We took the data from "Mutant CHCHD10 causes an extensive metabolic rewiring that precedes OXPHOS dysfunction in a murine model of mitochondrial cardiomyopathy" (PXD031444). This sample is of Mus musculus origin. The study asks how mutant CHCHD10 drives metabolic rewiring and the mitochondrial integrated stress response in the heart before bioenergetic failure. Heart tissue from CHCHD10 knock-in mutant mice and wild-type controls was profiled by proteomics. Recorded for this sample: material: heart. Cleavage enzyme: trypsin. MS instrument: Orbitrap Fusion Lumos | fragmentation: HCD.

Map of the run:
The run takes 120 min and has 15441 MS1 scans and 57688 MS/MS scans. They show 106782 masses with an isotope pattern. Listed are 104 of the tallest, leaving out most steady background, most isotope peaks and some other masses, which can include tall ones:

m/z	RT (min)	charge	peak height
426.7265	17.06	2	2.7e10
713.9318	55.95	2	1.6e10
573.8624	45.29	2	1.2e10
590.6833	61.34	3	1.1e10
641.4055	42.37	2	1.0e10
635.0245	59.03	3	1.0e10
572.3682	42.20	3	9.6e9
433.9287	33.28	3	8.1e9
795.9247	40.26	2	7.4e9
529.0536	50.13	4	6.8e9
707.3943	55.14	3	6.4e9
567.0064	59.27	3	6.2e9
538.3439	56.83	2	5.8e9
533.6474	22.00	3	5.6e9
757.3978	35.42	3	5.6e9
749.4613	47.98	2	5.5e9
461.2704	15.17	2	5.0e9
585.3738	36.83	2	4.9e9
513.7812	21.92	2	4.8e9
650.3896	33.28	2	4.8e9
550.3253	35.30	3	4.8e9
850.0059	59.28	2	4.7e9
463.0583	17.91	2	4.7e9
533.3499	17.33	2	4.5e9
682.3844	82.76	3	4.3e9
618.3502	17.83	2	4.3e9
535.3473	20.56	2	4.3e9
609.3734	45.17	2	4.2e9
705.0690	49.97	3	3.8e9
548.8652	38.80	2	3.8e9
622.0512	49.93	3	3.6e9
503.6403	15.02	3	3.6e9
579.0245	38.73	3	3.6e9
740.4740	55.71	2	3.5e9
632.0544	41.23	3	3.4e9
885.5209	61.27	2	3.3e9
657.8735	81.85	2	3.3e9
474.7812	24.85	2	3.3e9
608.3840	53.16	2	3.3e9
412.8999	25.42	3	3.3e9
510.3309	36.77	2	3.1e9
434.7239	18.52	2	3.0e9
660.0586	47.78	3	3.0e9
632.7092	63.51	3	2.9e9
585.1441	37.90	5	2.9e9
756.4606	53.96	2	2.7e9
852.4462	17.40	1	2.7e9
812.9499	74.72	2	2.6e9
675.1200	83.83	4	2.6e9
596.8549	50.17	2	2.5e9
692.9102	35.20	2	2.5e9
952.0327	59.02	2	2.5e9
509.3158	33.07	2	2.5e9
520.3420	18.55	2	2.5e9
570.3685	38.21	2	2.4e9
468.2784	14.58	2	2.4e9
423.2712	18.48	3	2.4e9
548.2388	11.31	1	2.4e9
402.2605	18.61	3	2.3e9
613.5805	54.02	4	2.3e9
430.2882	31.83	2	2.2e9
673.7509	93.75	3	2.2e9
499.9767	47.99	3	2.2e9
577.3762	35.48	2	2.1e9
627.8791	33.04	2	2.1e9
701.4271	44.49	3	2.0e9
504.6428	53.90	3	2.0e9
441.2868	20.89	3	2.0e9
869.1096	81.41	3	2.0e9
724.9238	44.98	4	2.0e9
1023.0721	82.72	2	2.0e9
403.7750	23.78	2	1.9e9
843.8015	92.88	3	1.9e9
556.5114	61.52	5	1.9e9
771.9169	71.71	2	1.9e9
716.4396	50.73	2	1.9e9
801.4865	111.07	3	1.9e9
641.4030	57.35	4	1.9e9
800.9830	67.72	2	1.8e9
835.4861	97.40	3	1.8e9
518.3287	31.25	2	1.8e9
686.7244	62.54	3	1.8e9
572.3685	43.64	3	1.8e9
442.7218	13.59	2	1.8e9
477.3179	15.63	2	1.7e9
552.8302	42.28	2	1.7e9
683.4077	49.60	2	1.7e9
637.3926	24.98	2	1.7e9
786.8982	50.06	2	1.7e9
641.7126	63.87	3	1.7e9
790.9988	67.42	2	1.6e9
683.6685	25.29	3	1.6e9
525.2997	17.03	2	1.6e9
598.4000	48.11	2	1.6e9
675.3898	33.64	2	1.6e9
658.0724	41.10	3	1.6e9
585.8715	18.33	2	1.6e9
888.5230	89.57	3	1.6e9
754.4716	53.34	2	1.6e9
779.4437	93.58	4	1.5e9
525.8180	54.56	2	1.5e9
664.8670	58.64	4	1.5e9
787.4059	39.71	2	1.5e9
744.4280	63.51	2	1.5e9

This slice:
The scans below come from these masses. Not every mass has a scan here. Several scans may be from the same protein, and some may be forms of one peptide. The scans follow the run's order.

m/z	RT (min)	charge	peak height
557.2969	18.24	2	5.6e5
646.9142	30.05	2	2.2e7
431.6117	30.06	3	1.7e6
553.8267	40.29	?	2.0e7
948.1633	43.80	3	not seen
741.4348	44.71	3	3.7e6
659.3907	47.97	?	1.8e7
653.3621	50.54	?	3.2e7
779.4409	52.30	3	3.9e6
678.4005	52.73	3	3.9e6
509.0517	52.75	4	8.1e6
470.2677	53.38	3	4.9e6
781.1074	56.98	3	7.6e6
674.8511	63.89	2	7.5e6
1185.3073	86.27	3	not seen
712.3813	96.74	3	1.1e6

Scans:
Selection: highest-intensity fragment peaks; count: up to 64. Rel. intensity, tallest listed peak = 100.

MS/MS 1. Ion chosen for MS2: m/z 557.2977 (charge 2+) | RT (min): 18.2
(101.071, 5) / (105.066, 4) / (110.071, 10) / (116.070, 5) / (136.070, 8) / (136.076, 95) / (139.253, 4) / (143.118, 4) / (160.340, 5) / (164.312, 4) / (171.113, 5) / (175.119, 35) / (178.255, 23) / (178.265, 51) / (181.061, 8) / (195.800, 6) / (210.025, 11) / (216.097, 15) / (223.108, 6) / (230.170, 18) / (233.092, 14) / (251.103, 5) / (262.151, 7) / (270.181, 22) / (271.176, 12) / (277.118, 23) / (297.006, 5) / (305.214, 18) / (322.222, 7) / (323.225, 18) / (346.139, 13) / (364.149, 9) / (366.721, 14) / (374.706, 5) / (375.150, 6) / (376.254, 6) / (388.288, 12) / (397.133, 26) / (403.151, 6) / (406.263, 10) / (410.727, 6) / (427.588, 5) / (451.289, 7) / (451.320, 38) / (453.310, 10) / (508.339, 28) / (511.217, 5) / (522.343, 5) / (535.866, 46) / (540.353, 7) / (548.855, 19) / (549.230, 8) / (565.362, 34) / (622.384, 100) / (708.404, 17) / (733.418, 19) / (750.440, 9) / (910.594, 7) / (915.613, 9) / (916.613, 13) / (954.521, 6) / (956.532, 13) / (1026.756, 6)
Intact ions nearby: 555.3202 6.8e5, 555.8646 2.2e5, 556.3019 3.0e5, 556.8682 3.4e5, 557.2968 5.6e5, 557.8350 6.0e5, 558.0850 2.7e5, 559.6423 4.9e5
Top candidate: (+42.01)-AYSQGGGK(+304.21) (very high)
From: Histone deacetylase 2 (Hdac2, P70288)
Peaks accounted for: 451.320 y1+ | 508.339 y2+ | 565.362 y3+ | 622.384 y4+ | 750.440 y5+ | 277.118 b2+ | 364.149 b3+ | 549.230 b5+ | 733.418 y5-NH3+ | 410.727 y6-NH3++ | 346.139 b3-H2O+ | 101.071 imm. Q | 136.076 imm. Y | 305.214 whole tag

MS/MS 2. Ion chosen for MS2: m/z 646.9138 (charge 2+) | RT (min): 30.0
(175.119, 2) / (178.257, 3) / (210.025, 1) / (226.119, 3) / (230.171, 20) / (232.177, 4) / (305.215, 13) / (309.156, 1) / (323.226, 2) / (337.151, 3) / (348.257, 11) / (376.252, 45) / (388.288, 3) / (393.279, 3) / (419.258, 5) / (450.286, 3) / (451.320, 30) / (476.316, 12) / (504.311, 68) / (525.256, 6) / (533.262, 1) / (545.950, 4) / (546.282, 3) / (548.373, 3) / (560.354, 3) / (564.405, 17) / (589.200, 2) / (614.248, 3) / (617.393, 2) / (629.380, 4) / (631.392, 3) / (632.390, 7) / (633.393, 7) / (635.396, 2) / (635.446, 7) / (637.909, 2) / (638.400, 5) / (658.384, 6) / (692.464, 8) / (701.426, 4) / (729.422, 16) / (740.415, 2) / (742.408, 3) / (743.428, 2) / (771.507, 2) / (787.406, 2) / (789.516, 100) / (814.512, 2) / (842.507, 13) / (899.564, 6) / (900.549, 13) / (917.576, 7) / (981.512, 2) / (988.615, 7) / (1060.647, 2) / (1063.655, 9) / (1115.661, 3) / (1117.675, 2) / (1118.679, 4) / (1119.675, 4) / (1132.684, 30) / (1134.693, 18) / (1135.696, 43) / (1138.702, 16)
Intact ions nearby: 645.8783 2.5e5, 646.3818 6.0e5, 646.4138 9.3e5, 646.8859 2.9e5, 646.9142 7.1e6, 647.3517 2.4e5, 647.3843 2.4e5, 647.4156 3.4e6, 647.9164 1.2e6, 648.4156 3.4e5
Top candidate: (+304.21)-AQPGALK(+304.21) (very high)
From: Medium-chain acyl-CoA ligase ACSF2, mitochondrial (Acsf2, Q8VCW8) (or a close relative)
Peaks accounted for: 451.320 y1+ | 564.405 y2+ | 635.446 y3+ | 692.464 y4+ | 789.516 y5+ | 917.576 y6+ | 376.252 b1+ | 504.311 b2+ | 658.384 b4+ | 729.422 b5+ | 842.507 b6+ | 900.549 y6-NH3+ | 348.257 a1+ | 476.316 a2+ | 701.426 a5+ | 814.512 a6+ | 637.909 precursor-H2O++ | 638.400 precursor-NH3++ | 226.119 internal QP | 305.215 whole tag

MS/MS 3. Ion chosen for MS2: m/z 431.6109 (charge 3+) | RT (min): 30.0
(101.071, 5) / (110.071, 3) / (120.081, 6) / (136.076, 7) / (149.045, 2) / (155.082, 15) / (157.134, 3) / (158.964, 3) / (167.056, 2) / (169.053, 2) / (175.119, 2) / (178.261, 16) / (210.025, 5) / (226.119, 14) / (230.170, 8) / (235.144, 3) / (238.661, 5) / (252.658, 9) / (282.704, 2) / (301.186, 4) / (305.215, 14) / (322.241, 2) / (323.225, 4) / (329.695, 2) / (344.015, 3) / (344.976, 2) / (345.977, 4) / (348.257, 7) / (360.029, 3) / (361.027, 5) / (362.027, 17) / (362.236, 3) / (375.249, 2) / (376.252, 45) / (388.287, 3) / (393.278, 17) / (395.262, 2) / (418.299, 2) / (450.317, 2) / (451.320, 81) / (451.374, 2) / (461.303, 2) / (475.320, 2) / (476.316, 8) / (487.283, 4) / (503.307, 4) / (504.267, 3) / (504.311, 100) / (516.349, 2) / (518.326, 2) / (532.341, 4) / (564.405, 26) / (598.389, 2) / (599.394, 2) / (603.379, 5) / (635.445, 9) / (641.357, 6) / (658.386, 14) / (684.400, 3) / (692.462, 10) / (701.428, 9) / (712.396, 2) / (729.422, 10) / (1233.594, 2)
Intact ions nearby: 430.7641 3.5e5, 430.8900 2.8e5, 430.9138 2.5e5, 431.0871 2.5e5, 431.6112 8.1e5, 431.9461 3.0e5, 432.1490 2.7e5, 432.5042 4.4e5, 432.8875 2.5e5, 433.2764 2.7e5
The same neutral mass as scan 2, at another charge and at about the same time. Shared peaks include that scan's b1+, b2+, b4+, b5+, y1+, y2+, y3+ and y4+.
Top candidate: (+304.21)-AQPGALK(+304.21) (very high)
From: Medium-chain acyl-CoA ligase ACSF2, mitochondrial (Acsf2, Q8VCW8) (or a close relative)
Peaks accounted for: 451.320 y1+ | 564.405 y2+ | 282.704 y2++ | 635.445 y3+ | 692.462 y4+ | 395.262 y5++ | 376.252 b1+ | 504.311 b2+ | 658.386 b4+ | 729.422 b5+ | 487.283 b2-NH3+ | 641.357 b4-NH3+ | 712.396 b5-NH3+ | 348.257 a1+ | 476.316 a2+ | 701.428 a5+ | 155.082 internal PG | 226.119 internal QP | 101.071 imm. Q | 305.215 whole tag

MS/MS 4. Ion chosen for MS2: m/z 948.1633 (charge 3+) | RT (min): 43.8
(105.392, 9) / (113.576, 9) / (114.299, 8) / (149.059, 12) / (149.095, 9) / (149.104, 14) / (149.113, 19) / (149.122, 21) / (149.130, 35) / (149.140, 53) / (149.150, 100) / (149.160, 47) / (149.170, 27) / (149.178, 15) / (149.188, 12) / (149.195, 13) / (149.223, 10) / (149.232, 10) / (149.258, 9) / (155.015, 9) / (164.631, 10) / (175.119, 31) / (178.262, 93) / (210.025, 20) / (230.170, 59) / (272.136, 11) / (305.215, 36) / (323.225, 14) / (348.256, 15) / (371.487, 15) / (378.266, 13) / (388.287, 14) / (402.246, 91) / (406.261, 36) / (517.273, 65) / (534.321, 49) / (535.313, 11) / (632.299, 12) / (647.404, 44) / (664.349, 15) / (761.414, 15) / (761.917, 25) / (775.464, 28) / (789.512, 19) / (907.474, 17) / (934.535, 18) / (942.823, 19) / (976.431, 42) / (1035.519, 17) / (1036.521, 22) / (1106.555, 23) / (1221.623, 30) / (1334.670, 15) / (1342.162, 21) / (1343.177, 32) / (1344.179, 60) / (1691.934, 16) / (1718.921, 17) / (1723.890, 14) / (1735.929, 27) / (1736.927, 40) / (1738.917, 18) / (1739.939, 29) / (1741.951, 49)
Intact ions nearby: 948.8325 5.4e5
Top candidate: (+304.21)-TQIQSQESDLK(+304.21)SQEDDLNR (very high)
From: Epidermal growth factor receptor substrate 15-like 1 (Eps15l1, Q60902)
Peaks accounted for: 175.119 y1+ | 402.246 y3+ | 517.273 y4+ | 632.299 y5+ | 976.431 y8+ | 761.414 y10++ | 1723.890 y12+ | 406.261 b1+ | 534.321 b2+ | 647.404 b3+ | 775.464 b4+ | 1334.670 b18++ | 272.136 y2-NH3+ | 378.266 a1+ | 305.215 whole tag | 761.917 y10++ 13C

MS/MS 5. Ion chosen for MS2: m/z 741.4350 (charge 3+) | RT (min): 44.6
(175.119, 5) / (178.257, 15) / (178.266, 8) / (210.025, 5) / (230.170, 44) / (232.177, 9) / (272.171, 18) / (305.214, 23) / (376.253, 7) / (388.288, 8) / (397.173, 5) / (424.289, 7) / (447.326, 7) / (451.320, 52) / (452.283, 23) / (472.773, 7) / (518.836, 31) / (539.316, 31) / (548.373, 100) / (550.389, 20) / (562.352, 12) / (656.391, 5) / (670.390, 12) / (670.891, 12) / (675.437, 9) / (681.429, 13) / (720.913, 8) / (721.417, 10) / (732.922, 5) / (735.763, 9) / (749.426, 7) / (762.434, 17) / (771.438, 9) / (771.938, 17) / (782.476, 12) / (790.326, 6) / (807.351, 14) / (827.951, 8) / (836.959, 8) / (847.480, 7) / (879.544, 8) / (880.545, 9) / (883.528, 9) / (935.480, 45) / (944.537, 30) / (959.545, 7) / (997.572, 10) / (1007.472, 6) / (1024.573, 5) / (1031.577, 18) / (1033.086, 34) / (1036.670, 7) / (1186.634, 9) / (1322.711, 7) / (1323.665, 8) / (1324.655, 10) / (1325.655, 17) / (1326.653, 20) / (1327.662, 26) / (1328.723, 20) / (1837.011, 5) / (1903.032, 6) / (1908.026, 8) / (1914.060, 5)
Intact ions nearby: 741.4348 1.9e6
Top candidate: (+304.21)-AK(+304.21)LDSSETTMVK(+304.21) (very high)
From: SUMO-activating enzyme subunit 1 (Sae1, Q9R1T2)
Peaks accounted for: 451.320 y1+ | 550.389 y2+ | 681.429 y3+ | 782.476 y4+ | 883.528 y5+ | 1186.634 y8+ | 376.253 b1+ | 1036.670 b4+ | 518.836 b4++ | 562.352 b5++ | 670.390 b7++ | 720.913 b8++ | 771.438 b9++ | 836.959 b10++ | 762.434 b9-H2O++ | 827.951 b10-H2O++ | 735.763 precursor-NH3+++ | 305.214 whole tag | 670.891 b7++ 13C | 721.417 b8++ 13C
Likely co-fragmented peptide: (+304.21)-FSPPSDPK(+304.21), charge 2, m/z 741.93; its peaks: 539.316 b2+ | 548.373 y2+ | 847.480 y5+ | 935.480 b6+ | 944.537 y6+ | 1031.577 y7+

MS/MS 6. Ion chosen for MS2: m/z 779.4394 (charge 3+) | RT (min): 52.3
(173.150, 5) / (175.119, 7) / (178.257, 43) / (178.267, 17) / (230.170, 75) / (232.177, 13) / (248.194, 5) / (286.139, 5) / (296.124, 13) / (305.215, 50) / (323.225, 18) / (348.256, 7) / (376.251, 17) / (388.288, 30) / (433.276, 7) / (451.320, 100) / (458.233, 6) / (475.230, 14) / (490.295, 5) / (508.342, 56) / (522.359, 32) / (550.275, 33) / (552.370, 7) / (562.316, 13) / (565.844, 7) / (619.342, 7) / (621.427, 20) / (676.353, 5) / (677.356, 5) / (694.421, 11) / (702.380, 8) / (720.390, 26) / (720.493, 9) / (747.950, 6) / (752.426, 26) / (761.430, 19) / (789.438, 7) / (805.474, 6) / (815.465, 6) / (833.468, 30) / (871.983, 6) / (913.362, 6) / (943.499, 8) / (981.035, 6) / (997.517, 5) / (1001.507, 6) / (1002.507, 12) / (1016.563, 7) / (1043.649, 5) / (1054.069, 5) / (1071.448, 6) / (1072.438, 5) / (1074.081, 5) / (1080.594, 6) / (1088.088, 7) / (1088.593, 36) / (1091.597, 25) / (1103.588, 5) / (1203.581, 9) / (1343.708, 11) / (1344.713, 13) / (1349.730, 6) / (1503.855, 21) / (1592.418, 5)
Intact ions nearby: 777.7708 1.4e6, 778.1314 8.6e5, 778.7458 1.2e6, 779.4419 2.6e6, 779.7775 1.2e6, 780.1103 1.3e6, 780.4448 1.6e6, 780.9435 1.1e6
Top candidate: (+304.21)-AGEGTLPFESC(+57.02)K(+304.21)K(+304.21) (very high)
From: ATP-binding cassette sub-family C member 9 (Abcc9, P70170)
Peaks accounted for: 451.320 y1+ | 1043.649 y3+ | 565.844 y4++ | 1503.855 y7+ | 752.426 y7++ | 981.035 y12++ | 376.251 b1+ | 433.276 b2+ | 562.316 b3+ | 619.342 b4+ | 720.390 b5+ | 833.468 b6+ | 943.499 b12++ | 702.380 b5-H2O+ | 815.465 b6-H2O+ | 348.256 a1+ | 805.474 a6+ | 305.215 whole tag

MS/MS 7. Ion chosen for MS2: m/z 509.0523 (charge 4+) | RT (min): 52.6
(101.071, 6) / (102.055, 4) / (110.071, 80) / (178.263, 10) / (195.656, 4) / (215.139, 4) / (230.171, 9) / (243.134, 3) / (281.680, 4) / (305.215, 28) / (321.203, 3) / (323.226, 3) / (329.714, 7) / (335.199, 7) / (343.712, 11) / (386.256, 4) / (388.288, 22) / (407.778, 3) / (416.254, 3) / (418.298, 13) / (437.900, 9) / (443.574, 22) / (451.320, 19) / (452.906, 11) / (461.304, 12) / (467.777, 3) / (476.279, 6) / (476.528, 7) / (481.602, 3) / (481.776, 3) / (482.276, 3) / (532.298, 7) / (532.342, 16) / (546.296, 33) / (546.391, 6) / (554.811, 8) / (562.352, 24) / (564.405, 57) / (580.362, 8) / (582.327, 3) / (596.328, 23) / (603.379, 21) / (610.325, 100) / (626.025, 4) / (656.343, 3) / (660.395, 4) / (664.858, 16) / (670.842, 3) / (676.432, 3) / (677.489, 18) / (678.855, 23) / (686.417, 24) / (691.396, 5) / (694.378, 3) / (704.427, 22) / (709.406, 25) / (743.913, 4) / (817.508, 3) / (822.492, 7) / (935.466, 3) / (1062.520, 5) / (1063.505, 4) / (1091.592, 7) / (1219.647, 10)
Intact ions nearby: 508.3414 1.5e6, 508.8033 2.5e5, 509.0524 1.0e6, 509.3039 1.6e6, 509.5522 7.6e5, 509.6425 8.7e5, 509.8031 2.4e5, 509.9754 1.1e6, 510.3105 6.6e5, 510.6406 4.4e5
Top candidate: (+304.21)-LREQMEQHLK(+304.21)L (very high)
From: Medium-chain acyl-CoA ligase ACSF2, mitochondrial (Acsf2, Q8VCW8)
Peaks accounted for: 564.405 y2+ | 677.489 y3+ | 407.778 y4++ | 418.298 b1+ | 416.254 b4++ | 481.776 b5++ | 1091.592 b6+ | 546.296 b6++ | 1219.647 b7+ | 610.325 b7++ | 678.855 b8++ | 452.906 b8+++ | 546.391 y2-H2O+ | 686.417 b3-NH3+ | 343.712 b3-NH3++ | 101.071 imm. Q | 102.055 imm. E | 110.071 imm. H | 305.215 whole tag | 482.276 b5++ 13C

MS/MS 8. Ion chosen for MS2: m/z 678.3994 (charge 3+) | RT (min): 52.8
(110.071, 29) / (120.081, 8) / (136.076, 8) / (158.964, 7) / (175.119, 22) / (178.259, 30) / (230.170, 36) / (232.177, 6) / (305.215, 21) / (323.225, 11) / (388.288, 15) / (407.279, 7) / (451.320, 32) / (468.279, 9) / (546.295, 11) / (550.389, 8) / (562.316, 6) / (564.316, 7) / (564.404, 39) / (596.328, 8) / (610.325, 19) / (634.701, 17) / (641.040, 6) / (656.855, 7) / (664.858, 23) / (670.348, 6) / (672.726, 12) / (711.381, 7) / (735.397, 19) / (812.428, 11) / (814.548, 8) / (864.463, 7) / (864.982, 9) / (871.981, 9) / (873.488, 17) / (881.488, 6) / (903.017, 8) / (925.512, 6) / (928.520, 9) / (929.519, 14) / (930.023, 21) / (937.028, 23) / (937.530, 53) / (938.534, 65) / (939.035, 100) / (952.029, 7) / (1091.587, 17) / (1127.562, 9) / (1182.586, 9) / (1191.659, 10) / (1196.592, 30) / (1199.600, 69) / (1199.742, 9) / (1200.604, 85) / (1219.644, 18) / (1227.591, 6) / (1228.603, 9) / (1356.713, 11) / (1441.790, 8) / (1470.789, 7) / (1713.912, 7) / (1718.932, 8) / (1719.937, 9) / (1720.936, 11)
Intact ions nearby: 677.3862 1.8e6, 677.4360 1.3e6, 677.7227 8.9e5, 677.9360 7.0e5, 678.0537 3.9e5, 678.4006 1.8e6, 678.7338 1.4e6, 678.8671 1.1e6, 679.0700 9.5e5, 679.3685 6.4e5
The same neutral mass as scan 7, at another charge and at about the same time. The peaks in common include that scan's b6+, b6++, b7+, b7++ and y2+.
Top candidate: (+304.21)-LREQMEQHLK(+304.21)L (high)
From: Medium-chain acyl-CoA ligase ACSF2, mitochondrial (Acsf2, Q8VCW8)
Peaks accounted for: 564.404 y2+ | 814.548 y4+ | 1091.587 b6+ | 546.295 b6++ | 1219.644 b7+ | 610.325 b7++ | 1356.713 b8+ | 735.397 b9++ | 1441.790 y9-H2O+ | 670.348 b8-NH3++ | 672.726 precursor-NH3+++ | 110.071 imm. H | 305.215 whole tag

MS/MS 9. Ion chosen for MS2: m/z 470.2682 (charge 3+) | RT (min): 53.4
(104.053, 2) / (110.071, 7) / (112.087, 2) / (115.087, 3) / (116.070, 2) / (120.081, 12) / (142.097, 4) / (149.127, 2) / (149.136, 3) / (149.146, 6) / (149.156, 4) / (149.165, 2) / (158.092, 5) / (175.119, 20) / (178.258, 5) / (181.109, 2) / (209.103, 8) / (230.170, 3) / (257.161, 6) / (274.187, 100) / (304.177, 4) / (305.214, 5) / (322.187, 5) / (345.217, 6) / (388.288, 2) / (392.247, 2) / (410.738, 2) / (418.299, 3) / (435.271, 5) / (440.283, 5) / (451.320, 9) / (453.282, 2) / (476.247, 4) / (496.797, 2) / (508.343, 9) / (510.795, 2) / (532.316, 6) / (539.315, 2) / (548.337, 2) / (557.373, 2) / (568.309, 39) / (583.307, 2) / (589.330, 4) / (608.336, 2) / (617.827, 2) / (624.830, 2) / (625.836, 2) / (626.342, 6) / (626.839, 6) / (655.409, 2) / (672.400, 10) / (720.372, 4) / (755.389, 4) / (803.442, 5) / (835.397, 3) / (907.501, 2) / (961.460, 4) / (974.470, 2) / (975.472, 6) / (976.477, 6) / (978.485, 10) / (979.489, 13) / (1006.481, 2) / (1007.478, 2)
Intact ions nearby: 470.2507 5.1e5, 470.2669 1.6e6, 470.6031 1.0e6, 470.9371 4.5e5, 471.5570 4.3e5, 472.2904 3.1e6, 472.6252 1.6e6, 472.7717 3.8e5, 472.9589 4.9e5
Top candidate: (+304.21)-LRDMLSDVR (very high)
From: Epidermal growth factor receptor substrate 15-like 1 (Eps15l1, Q60902)
Peaks accounted for: 175.119 y1+ | 274.187 y2+ | 476.247 y4+ | 589.330 y5+ | 720.372 y6+ | 835.397 y7+ | 418.299 b1+ | 345.217 b3++ | 410.738 b4++ | 510.795 b6++ | 568.309 b7++ | 158.092 y1-NH3+ | 257.161 y2-NH3+ | 974.470 y8-NH3+ | 557.373 b2-NH3+ | 672.400 b3-NH3+ | 803.442 b4-NH3+ | 104.053 imm. M | 112.087 imm. R-NH3 | 305.214 whole tag

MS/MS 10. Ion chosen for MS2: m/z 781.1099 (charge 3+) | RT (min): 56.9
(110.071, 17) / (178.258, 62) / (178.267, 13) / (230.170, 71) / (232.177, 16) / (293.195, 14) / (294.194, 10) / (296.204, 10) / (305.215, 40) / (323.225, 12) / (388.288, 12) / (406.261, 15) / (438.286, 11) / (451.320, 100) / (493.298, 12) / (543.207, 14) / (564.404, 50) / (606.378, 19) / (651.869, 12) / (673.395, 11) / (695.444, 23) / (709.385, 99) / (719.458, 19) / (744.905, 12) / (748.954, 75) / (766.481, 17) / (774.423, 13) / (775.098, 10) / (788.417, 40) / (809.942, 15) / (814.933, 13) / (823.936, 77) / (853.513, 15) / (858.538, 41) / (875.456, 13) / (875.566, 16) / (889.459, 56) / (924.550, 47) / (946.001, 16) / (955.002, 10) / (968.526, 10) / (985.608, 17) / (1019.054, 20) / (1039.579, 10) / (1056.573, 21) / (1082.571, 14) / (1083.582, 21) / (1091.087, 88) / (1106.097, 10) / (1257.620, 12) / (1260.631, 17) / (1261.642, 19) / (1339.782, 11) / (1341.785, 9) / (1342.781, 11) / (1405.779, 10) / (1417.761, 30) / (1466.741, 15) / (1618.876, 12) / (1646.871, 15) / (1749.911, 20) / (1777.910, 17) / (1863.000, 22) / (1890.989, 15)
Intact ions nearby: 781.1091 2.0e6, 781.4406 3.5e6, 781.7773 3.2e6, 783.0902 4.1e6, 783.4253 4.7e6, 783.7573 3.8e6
Top candidate: (+304.21)-TSILRPGGSEDASAMLK(+304.21) (very high)
From: Thimet oligopeptidase (Thop1, Q8C1A5)
Peaks accounted for: 451.320 y1+ | 564.404 y2+ | 695.444 y3+ | 766.481 y4+ | 853.513 y5+ | 924.550 y6+ | 1039.579 y7+ | 1466.741 y12+ | 968.526 y16++ | 406.261 b1+ | 493.298 b2+ | 606.378 b3+ | 719.458 b4+ | 875.566 b5+ | 438.286 b5++ | 651.869 b10++ | 1417.761 b11+ | 709.385 b11++ | 744.905 b12++ | 788.417 b13++ | 1646.871 b14+ | 823.936 b14++ | 1777.910 b15+ | 889.459 b15++ | 1890.989 b16+ | 946.001 b16++ | 858.538 b5-NH3+ | 814.933 b14-H2O++ | 1618.876 a14+ | 1749.911 a15+ | 1863.000 a16+ | 775.098 precursor-H2O+++ | 543.207 internal PGGSED | 305.215 whole tag

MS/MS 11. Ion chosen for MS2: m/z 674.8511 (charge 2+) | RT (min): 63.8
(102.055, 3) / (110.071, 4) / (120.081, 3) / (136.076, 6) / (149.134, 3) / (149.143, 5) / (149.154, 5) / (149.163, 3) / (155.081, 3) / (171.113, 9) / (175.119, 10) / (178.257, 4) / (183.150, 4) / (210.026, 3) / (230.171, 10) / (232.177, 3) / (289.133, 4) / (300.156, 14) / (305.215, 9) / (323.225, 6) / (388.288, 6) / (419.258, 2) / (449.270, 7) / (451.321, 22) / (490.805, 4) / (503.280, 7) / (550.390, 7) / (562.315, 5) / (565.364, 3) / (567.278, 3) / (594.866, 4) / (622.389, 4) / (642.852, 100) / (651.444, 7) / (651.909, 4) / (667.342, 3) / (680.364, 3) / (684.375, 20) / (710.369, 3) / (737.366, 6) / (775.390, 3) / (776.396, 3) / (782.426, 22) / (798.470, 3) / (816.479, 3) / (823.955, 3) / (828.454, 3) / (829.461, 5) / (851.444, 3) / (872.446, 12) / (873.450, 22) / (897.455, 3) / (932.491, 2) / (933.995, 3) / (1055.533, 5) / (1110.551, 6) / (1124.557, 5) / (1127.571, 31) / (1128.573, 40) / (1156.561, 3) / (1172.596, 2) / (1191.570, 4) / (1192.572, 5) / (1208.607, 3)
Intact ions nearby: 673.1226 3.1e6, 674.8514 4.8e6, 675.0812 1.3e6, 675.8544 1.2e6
Top candidate: (+304.21)-M(+15.99)DILSYMR (high)
From: Glutathione peroxidase 3 (Gpx3, P46412)
Peaks accounted for: 175.119 y1+ | 782.426 y6+ | 897.455 y7+ | 567.278 b2+ | 680.364 b3+ | 289.133 y2-NH3+ | 503.280 b2-CH4SO+ | 816.479 b5-CH4SO+ | 642.852 precursor-CH4SO++ | 136.076 imm. Y | 305.215 whole tag

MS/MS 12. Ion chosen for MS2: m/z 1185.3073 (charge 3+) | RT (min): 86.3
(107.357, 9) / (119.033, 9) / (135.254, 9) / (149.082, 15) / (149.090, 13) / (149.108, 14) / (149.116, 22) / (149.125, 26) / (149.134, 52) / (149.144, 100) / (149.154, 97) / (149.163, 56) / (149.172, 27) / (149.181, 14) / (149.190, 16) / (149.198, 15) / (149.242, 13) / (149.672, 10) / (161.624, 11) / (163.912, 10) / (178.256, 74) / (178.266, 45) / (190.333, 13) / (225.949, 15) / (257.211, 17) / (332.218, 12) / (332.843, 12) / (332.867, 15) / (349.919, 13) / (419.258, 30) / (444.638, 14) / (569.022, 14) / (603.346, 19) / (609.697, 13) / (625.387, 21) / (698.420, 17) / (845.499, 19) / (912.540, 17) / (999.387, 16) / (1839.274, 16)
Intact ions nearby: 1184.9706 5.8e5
Top candidate: (+304.21)-NPSLPSK(+304.21)LDPFESSDPFSSSSISSK(+304.21) via the M+1 peak (low)
From: Epidermal growth factor receptor substrate 15-like 1 (Eps15l1, Q60902), if the peptide is right
Peaks accounted for: 625.387 y3+ | 912.540 y6+ | 419.258 b1+ | 603.346 b3+ | 698.420 b4-H2O+

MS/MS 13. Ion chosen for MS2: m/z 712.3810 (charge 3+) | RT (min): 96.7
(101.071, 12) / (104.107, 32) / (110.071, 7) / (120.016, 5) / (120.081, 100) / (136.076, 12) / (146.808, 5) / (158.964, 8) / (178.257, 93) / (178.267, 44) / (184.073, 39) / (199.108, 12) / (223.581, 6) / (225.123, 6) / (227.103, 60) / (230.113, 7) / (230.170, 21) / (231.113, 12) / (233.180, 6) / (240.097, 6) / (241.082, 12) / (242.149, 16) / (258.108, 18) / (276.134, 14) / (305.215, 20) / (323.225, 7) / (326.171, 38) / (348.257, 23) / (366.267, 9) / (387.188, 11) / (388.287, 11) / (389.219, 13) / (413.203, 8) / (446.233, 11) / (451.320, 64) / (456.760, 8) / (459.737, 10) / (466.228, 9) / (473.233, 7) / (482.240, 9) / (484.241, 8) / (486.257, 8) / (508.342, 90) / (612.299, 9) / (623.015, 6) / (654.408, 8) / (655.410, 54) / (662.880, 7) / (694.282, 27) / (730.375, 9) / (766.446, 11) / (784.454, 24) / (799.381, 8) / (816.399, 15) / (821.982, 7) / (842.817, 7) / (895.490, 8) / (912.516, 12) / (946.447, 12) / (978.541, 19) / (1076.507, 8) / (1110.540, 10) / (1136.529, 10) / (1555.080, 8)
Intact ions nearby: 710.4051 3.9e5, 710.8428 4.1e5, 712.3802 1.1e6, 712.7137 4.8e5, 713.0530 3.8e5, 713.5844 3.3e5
Top candidate: QFLQGQNFFLQEFGK(+304.21) (very high)
From: Alpha-mannosidase 2C1 (Man2c1, Q91W89)
Peaks accounted for: 451.320 y1+ | 508.342 y2+ | 655.410 y3+ | 784.454 y4+ | 912.516 y5+ | 456.760 y5++ | 276.134 b2+ | 389.219 b3+ | 816.399 b7+ | 1110.540 b9+ | 766.446 y4-H2O+ | 895.490 y5-NH3+ | 799.381 b7-NH3+ | 946.447 b8-NH3+ | 101.071 a1+ | 120.081 imm. F | 305.215 whole tag

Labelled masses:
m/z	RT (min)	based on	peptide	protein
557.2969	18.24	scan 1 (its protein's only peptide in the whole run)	(+42.01)-AYSQGGGK(+304.21)	Hdac2 (rests on one peptide)
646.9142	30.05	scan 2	(+304.21)-AQPGALK(+304.21)	Acsf2 (or a close relative)
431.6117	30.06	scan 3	(+304.21)-AQPGALK(+304.21)	Acsf2 (or a close relative)
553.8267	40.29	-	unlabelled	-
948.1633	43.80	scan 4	(+304.21)-TQIQSQESDLK(+304.21)SQEDDLNR	Eps15l1
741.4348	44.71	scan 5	(+304.21)-AK(+304.21)LDSSETTMVK(+304.21)	Sae1
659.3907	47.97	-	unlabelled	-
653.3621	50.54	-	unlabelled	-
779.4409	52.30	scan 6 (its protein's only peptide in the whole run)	(+304.21)-AGEGTLPFESC(+57.02)K(+304.21)K(+304.21)	Abcc9 (rests on one peptide)
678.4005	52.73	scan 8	(+304.21)-LREQMEQHLK(+304.21)L	Acsf2
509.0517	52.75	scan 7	(+304.21)-LREQMEQHLK(+304.21)L	Acsf2
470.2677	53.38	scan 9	(+304.21)-LRDMLSDVR	Eps15l1
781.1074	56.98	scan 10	(+304.21)-TSILRPGGSEDASAMLK(+304.21)	Thop1
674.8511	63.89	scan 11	(+304.21)-M(+15.99)DILSYMR	Gpx3
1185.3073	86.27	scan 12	(+304.21)-NPSLPSK(+304.21)LDPFESSDPFSSSSISSK(+304.21) via the M+1 peak (uncertain)	Eps15l1, if the peptide is right
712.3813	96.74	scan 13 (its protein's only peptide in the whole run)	QFLQGQNFFLQEFGK(+304.21)	Man2c1 (rests on one peptide)

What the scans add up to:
- Scans 2, 3, 7 and 8: 2 peptides of Medium-chain acyl-CoA ligase ACSF2, mitochondrial (Acsf2, Q8VCW8). These scans cover residues 200-206 and 605-615 of its 615 residues. 1 of the peptides could also come from a close relative.
- Scans 4 and 9: 2 peptides of Epidermal growth factor receptor substrate 15-like 1 (Eps15l1, Q60902). These scans cover residues 457-465 and 480-498 of its 907 residues. Scan 12 may belong here too.